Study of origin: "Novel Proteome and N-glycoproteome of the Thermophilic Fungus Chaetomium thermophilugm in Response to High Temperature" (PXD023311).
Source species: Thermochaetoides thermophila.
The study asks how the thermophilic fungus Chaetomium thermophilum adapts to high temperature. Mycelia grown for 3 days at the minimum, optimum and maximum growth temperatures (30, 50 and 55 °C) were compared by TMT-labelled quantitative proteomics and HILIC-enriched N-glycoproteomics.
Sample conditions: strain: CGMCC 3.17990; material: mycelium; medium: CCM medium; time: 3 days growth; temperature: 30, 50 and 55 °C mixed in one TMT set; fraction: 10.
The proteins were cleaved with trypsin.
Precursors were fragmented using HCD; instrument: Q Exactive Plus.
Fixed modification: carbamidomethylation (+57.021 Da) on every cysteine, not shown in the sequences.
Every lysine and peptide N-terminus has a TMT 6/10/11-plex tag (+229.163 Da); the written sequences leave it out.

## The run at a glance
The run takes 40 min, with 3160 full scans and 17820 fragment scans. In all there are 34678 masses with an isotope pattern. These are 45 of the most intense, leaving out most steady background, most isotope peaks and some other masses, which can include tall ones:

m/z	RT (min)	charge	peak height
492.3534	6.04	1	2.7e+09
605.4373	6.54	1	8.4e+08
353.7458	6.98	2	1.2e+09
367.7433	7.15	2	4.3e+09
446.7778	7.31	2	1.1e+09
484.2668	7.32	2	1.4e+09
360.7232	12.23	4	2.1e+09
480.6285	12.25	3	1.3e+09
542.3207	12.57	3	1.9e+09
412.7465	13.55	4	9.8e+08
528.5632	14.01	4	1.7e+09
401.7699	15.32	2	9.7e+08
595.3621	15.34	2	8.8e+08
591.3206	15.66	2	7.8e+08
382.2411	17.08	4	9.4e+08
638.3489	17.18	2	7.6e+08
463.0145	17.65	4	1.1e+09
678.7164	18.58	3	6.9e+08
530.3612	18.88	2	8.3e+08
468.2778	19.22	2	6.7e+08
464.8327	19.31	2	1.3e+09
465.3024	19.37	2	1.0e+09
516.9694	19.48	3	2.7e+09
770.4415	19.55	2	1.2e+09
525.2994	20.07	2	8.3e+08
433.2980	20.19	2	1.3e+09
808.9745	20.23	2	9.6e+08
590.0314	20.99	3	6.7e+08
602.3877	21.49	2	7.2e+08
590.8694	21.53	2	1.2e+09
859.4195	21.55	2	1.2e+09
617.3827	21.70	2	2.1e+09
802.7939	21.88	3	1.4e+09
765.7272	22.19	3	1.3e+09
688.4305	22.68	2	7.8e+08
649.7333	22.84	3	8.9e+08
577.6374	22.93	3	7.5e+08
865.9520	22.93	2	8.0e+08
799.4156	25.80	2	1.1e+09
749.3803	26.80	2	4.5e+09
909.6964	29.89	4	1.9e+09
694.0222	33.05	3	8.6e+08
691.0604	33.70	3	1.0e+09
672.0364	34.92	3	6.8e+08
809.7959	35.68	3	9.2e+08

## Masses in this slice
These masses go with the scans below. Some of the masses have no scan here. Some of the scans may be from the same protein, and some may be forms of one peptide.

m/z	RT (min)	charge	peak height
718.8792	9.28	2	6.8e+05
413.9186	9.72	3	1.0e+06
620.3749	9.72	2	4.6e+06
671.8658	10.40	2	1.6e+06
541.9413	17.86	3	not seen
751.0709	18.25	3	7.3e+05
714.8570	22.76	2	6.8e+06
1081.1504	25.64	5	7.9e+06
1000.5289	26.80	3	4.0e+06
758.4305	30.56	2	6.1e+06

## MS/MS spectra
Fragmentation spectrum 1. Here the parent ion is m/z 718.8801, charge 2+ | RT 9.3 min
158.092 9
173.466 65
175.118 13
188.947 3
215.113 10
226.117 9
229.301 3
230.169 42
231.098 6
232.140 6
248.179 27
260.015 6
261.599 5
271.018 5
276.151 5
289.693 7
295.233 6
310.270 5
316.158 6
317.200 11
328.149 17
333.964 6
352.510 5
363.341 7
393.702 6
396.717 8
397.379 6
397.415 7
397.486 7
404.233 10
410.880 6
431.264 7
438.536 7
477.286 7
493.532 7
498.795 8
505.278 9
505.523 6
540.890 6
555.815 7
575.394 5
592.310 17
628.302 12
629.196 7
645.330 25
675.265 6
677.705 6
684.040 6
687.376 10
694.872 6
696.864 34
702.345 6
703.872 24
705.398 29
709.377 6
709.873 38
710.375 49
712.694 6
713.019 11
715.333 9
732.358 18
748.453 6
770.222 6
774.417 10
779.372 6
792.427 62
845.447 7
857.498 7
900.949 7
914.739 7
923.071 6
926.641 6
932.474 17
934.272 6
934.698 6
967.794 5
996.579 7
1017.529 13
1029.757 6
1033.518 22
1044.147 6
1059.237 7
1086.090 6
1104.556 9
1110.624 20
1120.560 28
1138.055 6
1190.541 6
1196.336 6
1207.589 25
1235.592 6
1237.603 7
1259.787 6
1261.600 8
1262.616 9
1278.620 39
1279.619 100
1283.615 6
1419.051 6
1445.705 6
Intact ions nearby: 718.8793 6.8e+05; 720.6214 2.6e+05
Peptide matches:
1) SSTSLSPQSTGR 99%
Source protein: DNA helicase (CTHT_0067000, G0SGN6, Chaetomium thermophilum)
Peak annotations:
- y1, 175.118
- y2, 232.140
- y6, 645.330
- y7, 732.358
- y8, 845.447
- y9, 932.474
- y10, 1033.518
- y11, 1120.560
- b1, 317.200
- b2, 404.233
- b3, 505.278
- b4, 592.310
- b5, 705.398
- b6, 792.427
- b8, 1017.529
- b9, 1104.556
- b11, 1262.616
- y1-NH3, 158.092
- y2-NH3, 215.113
- y3-NH3, 316.158
- y6-NH3, 628.302
- y7-NH3, 715.333
- b5-H2O, 687.376
- b6-H2O, 774.417
- a3, 477.286
- p-H2O^2+, 709.873
- p-NH3^2+, 710.375
- whole tag, 230.169

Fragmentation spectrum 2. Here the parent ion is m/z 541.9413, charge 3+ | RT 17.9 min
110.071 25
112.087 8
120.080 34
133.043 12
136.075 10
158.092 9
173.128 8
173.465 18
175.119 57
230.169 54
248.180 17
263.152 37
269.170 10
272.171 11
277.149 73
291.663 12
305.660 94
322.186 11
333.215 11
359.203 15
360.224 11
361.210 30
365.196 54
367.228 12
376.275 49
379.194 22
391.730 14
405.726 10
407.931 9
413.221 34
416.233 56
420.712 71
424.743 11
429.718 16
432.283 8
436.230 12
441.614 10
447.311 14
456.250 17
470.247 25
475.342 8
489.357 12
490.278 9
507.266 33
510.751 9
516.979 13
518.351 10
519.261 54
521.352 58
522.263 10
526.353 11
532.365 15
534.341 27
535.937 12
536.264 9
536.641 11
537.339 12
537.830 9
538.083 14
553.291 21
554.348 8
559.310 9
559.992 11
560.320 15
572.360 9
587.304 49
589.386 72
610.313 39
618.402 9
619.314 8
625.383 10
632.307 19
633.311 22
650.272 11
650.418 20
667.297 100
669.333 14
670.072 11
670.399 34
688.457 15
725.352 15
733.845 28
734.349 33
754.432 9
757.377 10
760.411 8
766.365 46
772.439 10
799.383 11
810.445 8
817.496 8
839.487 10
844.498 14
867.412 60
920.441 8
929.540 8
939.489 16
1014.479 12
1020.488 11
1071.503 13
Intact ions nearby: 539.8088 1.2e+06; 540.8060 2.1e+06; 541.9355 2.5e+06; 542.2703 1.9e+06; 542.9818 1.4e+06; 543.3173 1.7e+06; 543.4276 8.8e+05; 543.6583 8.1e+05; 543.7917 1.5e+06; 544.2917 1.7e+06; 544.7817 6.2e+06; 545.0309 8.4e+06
Peptide matches:
1) MPEPDRFYPSR 99%
Source protein: Uncharacterized protein (CTHT_0032450, G0S569, Chaetomium thermophilum)
Peak annotations:
- y1, 175.119
- y3, 359.203
- y4, 522.263
- y5, 669.333
- y6^2+, 413.221
- y8^2+, 519.261
- y10^2+, 632.307
- b1, 361.210
- b3, 587.304
- b5, 799.383
- b8^2+, 633.311
- b10^2+, 725.352
- y1-NH3, 158.092
- y8-NH3, 1020.488
- y8-NH3^2+, 510.751
- a1, 333.215
- a3, 559.310
- p-H2O^3+, 535.937
- p-NH3^3+, 536.264
- Imm-R-NH3, 112.087
- Imm-F, 120.080
- Imm-Y, 136.075
- whole tag, 230.169

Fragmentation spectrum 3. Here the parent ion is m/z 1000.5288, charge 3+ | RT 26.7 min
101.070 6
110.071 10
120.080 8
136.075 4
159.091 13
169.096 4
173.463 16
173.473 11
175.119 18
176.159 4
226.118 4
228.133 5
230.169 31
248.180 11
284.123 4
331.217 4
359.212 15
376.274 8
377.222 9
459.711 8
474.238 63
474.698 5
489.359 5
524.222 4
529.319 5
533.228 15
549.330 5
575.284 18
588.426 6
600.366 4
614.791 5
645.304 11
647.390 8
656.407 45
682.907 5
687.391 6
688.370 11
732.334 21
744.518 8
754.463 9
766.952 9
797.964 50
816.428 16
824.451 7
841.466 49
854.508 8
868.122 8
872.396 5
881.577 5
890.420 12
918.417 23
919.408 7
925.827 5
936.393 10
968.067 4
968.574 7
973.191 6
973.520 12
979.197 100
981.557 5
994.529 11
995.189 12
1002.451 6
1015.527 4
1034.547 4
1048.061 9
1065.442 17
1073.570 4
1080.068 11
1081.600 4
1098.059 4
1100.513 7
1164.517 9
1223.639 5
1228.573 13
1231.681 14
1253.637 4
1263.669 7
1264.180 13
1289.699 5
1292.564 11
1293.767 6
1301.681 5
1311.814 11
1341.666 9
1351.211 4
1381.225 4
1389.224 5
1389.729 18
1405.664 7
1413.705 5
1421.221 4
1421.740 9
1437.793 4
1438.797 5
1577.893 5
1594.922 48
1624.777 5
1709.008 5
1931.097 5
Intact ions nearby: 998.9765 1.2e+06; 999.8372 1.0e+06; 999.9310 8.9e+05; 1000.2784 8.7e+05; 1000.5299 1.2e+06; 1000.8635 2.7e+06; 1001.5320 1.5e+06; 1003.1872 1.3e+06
Peptide matches:
1) EN[Deamidated]GNSWM[Oxidation]VQIPADLKPGHYVLR 99%
Source protein: lytic cellulose monooxygenase (C4-dehydrogenating) (CTHT_0025030, G0S5P8, Chaetomium thermophilum)
Peak annotations:
- y1, 175.119
- y5, 687.391
- y7, 841.466
- y9, 1311.814
- y9^2+, 656.407
- y12, 1594.922
- y12^2+, 797.964
- y13^2+, 854.508
- y15^2+, 968.067
- y20^2+, 1263.669
- b1, 359.212
- b2, 474.238
- b4, 645.304
- b5, 732.334
- b6, 918.417
- b7, 1065.442
- b8, 1164.517
- b9, 1292.564
- b10, 1405.664
- b15^2+, 1080.068
- y12-NH3, 1577.893
- y20-CH4SO^2+, 1231.681
- b8-CH4SO, 1100.513
- b9-CH4SO, 1228.573
- b10-CH4SO, 1341.666
- b13-CH4SO, 1624.777
- a1, 331.217
- a6, 890.420
- p-CH4SO^3+, 979.197
- p-H2O^3+, 994.529
- int PA, 169.096
- int VQ, 228.133
- int PAD, 284.123
- int PADLK, 754.463
- Imm-Q, 101.070
- Imm-H, 110.071
- Imm-Y, 136.075
- Imm-W, 159.091
- whole tag, 230.169
- y15^2+ 13C, 968.574
- y20^2+ 13C, 1264.180

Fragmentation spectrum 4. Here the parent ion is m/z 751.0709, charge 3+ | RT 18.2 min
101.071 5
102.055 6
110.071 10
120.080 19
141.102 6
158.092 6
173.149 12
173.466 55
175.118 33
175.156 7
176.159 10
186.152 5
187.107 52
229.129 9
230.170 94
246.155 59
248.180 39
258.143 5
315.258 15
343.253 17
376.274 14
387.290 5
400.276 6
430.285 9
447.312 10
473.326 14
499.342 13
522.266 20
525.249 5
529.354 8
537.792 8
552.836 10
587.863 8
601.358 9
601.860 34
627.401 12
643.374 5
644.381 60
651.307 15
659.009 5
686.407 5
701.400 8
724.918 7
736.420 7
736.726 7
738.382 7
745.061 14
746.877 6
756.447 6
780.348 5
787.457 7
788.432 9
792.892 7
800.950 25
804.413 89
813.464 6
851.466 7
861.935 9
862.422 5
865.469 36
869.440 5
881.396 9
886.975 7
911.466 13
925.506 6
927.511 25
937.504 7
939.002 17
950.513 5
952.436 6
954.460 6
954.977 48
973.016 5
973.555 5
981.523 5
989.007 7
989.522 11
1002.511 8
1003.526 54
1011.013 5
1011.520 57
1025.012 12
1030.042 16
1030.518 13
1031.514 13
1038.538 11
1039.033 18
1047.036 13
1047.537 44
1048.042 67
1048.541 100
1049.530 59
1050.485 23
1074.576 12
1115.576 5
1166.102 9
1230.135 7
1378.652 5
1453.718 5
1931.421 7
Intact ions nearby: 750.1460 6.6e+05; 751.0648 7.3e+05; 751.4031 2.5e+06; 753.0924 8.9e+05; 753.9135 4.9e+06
Peptide matches: none found

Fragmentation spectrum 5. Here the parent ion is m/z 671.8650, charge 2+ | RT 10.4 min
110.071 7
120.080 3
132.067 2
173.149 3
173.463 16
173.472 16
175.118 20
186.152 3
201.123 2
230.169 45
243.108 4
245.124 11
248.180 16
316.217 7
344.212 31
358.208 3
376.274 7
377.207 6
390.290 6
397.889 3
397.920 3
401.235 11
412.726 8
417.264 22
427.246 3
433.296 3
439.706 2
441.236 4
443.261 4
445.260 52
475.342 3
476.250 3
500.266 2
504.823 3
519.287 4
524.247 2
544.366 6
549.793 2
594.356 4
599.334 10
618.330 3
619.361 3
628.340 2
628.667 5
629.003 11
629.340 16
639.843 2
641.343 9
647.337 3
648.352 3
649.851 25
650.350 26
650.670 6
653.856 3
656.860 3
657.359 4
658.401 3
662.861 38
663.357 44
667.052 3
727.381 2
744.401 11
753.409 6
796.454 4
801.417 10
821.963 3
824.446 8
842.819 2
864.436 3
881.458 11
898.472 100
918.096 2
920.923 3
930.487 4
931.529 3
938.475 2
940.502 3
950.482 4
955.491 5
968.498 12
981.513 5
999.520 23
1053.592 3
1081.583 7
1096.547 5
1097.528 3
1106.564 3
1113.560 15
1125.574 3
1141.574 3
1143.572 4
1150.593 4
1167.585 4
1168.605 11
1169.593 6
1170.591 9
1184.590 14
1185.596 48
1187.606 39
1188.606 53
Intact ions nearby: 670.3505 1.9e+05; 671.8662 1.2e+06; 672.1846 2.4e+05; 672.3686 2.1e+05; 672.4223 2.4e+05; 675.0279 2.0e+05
Peptide matches:
1) NTPGPGAGSLSR 99%
Source protein: Putative sequence-specific DNA binding protein (CTHT_0012790, G0S194, Chaetomium thermophilum)
Peak annotations:
- y1, 175.118
- y5, 519.287
- y8, 744.401
- y9, 801.417
- y10, 898.472
- y11, 999.520
- y11^2+, 500.266
- b1, 344.212
- b2, 445.260
- b4, 599.334
- b6, 753.409
- b7, 824.446
- b8, 881.458
- b9, 968.498
- b10, 1081.583
- b11, 1168.605
- y2-NH3, 245.124
- y3-NH3, 358.208
- y7-H2O, 629.340
- y11-H2O, 981.513
- b2-H2O, 427.246
- b8-NH3, 864.436
- b9-H2O, 950.482
- b11-H2O, 1150.593
- a1, 316.217
- a2, 417.264
- a7, 796.454
- a9, 940.502
- a10, 1053.592
- p-H2O^2+, 662.861
- p-NH3^2+, 663.357
- int SL, 201.123
- whole tag, 230.169

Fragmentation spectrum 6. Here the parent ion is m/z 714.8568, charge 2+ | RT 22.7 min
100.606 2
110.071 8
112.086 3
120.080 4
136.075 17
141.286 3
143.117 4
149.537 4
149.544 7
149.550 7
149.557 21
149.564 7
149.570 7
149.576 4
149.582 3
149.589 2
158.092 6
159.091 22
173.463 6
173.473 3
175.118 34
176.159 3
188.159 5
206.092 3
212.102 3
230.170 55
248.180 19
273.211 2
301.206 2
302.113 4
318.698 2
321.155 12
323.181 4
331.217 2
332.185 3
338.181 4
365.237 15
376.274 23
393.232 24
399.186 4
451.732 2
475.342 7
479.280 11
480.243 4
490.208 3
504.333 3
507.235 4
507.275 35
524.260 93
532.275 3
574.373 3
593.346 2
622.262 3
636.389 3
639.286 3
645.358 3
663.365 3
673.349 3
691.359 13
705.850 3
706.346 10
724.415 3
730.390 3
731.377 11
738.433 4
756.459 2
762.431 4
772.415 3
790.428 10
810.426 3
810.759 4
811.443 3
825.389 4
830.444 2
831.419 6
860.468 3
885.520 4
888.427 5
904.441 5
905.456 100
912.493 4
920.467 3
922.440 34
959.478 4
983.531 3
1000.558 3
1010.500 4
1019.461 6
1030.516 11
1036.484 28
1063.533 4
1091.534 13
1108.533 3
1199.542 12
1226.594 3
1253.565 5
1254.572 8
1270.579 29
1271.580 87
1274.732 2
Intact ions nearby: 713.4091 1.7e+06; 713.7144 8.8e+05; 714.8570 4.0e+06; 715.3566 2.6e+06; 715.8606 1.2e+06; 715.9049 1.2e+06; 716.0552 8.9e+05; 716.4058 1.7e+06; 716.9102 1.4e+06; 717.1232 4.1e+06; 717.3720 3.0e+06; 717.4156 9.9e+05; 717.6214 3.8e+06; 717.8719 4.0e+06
Peptide matches:
1) YNPSVDWYR 99%
Source protein: lytic cellulose monooxygenase (C4-dehydrogenating) (CTHT_0025030, G0S5P8, Chaetomium thermophilum)
Peak annotations:
- y1, 175.118
- y2, 338.181
- y3, 524.260
- y4, 639.286
- y6, 825.389
- y7, 922.440
- y8, 1036.484
- b1, 393.232
- b2, 507.275
- b4, 691.359
- b5, 790.428
- b6, 905.456
- b7, 1091.534
- y1-NH3, 158.092
- y2-NH3, 321.155
- y3-NH3, 507.235
- y4-NH3, 622.262
- y8-NH3, 1019.461
- b4-H2O, 673.349
- b5-H2O, 772.415
- b6-NH3, 888.427
- a1, 365.237
- a2, 479.280
- a4, 663.365
- a5, 762.431
- a7, 1063.533
- p-H2O^2+, 705.850
- p-NH3^2+, 706.346
- int NP, 212.102
- int DW, 302.113
- int PSVD, 399.186
- Imm-R-NH3, 112.086
- Imm-Y, 136.075
- Imm-W, 159.091
- whole tag, 230.170

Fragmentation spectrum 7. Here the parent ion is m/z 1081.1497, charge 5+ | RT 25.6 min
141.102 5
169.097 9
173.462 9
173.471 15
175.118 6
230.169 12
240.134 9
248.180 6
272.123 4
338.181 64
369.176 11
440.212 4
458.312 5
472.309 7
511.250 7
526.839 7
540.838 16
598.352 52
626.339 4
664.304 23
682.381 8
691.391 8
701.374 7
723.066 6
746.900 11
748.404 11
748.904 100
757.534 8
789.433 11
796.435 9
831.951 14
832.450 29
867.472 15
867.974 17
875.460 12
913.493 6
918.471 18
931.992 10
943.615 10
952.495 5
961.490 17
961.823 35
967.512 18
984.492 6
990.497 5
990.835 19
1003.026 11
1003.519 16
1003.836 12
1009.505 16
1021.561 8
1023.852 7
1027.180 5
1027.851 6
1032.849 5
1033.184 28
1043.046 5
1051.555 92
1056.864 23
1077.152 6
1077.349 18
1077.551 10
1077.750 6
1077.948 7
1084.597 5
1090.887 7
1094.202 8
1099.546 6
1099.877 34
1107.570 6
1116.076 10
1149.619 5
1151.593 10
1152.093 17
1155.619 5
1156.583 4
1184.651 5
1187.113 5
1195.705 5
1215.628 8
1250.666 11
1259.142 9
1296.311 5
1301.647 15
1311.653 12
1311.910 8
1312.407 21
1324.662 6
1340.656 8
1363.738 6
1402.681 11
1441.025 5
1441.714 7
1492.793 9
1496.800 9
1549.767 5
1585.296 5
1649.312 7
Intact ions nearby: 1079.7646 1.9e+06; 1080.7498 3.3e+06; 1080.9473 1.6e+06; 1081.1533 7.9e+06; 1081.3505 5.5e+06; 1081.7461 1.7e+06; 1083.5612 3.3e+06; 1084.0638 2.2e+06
Peptide matches:
1) KGLWHDWDPSKEAQEEEESGAAEPAAEAAVEITQKPNDYR via the M+3 peak 95%
Source protein: Probable endonuclease LCL3 (CTHT_0013430, G0S1F7, Chaetomium thermophilum)
Peak annotations:
- y1, 175.118
- y2, 338.181
- y5, 664.304
- y6, 1021.561
- y7, 1149.619
- y8, 1250.666
- y9, 1363.738
- y9^2+, 682.381
- y10, 1492.793
- y10^2+, 746.900
- y11^2+, 796.435
- y12^2+, 831.951
- y13^2+, 867.472
- y14^2+, 931.992
- y15^2+, 967.512
- y16^2+, 1003.026
- y17^2+, 1051.555
- y17^3+, 701.374
- y18^2+, 1116.076
- y19^2+, 1151.593
- y20^2+, 1187.113
- y21^2+, 1215.628
- y22^2+, 1259.142
- y32^3+, 1301.647
- b3, 757.534
- b4, 943.615
- b4^2+, 472.309
- b5^2+, 540.838
- b6, 1195.705
- b6^2+, 598.352
- b7^2+, 691.391
- b8, 1496.800
- b8^2+, 748.904
- b12^3+, 723.066
- b14^3+, 789.433
- b15^3+, 832.450
- b16^3+, 875.460
- b17^3+, 918.471
- b18^3+, 961.490
- b19^3+, 990.497
- b20^3+, 1009.505
- b21^3+, 1033.184
- b22^3+, 1056.864
- b23^2+, 1649.312
- b23^3+, 1099.877
- y17-NH3^2+, 1043.046
- y18-NH3^2+, 1107.570
- p-NH3^5+, 1077.152
- int PA-CO, 141.102
- int PA, 169.097
- int PAA, 240.134
- int AAE, 272.123
- int AAEP, 369.176
- int PAAEA, 440.212
- int PAAEAA, 511.250
- whole tag, 230.169
- y13^2+ 13C, 867.974
- b18^3+ 13C, 961.823
- b19^3+ 13C, 990.835
- y16^2+ 13C, 1003.519
- p-NH3^5+ 13C, 1077.349
- p-NH3^5+ 13C2, 1077.551
- p-NH3^5+ 13C3, 1077.750
- y19^2+ 13C, 1152.093

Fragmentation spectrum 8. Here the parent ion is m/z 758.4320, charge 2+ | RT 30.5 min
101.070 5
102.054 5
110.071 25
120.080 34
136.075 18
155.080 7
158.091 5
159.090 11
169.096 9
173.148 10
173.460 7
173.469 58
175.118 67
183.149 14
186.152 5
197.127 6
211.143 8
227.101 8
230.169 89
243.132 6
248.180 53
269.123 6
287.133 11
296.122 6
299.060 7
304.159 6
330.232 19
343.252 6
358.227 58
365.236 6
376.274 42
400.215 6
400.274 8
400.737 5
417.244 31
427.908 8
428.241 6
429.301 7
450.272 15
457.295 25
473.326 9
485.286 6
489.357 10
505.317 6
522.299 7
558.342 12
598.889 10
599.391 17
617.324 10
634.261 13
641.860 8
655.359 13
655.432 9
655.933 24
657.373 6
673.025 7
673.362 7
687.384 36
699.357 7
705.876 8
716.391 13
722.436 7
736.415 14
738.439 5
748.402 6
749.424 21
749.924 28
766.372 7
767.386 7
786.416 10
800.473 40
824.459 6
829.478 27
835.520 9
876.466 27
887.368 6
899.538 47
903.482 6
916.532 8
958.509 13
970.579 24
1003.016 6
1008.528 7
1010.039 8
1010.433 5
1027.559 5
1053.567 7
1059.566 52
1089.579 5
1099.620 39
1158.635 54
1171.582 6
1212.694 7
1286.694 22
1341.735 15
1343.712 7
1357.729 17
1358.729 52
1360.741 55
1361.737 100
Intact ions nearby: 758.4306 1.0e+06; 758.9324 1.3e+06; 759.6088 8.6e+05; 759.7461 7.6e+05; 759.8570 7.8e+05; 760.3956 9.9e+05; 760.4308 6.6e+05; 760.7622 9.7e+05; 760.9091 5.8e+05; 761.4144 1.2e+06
Peptide matches:
1) QVTELVAELER 99%
Source protein: Uncharacterized protein (CTHT_0060570, G0SF26, Chaetomium thermophilum)
Peak annotations:
- y1, 175.118
- y2, 304.159
- y3, 417.244
- y5, 617.324
- y6, 716.391
- y7, 829.478
- y8, 958.509
- y9, 1059.566
- y10, 1158.635
- b1, 358.227
- b2, 457.295
- b3, 558.342
- b4, 687.384
- b5, 800.473
- b6, 899.538
- b7, 970.579
- b8, 1099.620
- b9, 1212.694
- b10, 1341.735
- y1-NH3, 158.091
- y2-NH3, 287.133
- y3-NH3, 400.215
- y6-NH3, 699.357
- a1, 330.232
- a2, 429.301
- p-H2O^2+, 749.424
- p-NH3^2+, 749.924
- Imm-Q, 101.070
- Imm-E, 102.054
- whole tag, 230.169

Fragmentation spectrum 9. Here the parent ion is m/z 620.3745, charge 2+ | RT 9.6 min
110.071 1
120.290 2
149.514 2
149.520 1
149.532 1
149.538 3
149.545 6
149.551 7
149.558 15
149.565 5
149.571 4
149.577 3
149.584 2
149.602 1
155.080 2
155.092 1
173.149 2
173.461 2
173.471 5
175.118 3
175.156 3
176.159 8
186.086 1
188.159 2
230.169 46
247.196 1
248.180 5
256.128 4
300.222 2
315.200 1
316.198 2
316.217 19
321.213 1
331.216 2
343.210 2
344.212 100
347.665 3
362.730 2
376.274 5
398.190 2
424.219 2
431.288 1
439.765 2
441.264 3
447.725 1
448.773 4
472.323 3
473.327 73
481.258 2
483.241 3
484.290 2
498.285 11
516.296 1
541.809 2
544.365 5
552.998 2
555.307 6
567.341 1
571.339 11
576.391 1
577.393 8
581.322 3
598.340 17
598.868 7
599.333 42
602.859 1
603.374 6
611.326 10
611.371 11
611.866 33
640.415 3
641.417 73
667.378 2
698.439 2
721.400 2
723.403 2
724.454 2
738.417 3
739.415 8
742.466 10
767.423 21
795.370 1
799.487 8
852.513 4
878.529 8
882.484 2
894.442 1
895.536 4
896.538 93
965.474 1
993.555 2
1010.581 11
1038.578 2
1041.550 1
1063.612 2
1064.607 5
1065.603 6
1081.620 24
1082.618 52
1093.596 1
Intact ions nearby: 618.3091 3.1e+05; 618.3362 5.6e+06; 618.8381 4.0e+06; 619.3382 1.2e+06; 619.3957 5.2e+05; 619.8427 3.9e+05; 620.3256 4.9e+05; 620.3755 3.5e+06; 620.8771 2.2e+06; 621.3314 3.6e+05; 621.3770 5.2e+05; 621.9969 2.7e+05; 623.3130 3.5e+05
Peptide matches:
1) NPGTPAPK 99%
Source protein: lytic cellulose monooxygenase (C4-dehydrogenating) (CTHT_0049120, G0SB71, Chaetomium thermophilum)
Peak annotations:
- y1, 376.274
- y2, 473.327
- y3, 544.365
- y4, 641.417
- y4^2+, 321.213
- y5, 742.466
- y6, 799.487
- y7, 896.538
- y7^2+, 448.773
- b1, 344.212
- b2, 441.264
- b3, 498.285
- b4, 599.333
- b6, 767.423
- y5-H2O, 724.454
- y5-H2O^2+, 362.730
- y7-H2O, 878.529
- y7-H2O^2+, 439.765
- b3-NH3, 481.258
- b4-H2O, 581.322
- a1, 316.217
- a4, 571.339
- p-H2O^2+, 611.371
- p-NH3^2+, 611.866
- int PG, 155.080
- int PGT, 256.128
- int PGTPA, 424.219
- whole tag, 230.169

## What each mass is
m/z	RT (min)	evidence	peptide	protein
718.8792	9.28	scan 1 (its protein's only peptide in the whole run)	SSTSLSPQSTGR	DNA helicase (G0SGN6) (rests on one peptide)
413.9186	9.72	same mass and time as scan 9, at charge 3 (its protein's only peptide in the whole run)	NPGTPAPK	lytic cellulose monooxygenase (C4-dehydrogenating) (G0SB71) (rests on one peptide)
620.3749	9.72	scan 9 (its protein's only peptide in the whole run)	NPGTPAPK	lytic cellulose monooxygenase (C4-dehydrogenating) (G0SB71) (rests on one peptide)
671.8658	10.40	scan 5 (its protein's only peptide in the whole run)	NTPGPGAGSLSR	Putative sequence-specific DNA binding protein (G0S194) (rests on one peptide)
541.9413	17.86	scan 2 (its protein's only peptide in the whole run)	MPEPDRFYPSR	Uncharacterized protein (G0S569) (rests on one peptide)
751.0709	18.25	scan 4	unlabelled	-
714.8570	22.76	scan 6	YNPSVDWYR	lytic cellulose monooxygenase (C4-dehydrogenating) (G0S5P8)
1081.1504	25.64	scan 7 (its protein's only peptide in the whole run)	KGLWHDWDPSKEAQEEEESGAAEPAAEAAVEITQKPNDYR via the M+3 peak	Probable endonuclease LCL3 (G0S1F7) (rests on one peptide)
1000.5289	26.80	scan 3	EN[Deamidated]GNSWM[Oxidation]VQIPADLKPGHYVLR	lytic cellulose monooxygenase (C4-dehydrogenating) (G0S5P8)
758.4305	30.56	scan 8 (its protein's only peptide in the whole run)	QVTELVAELER	Uncharacterized protein (G0SF26) (rests on one peptide)

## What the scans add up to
- Scans 3 and 6: 2 peptides of lytic cellulose monooxygenase (C4-dehydrogenating) (CTHT_0025030, G0S5P8, Chaetomium thermophilum). These scans cover residues 38-46 and 156-177 of its 346 residues.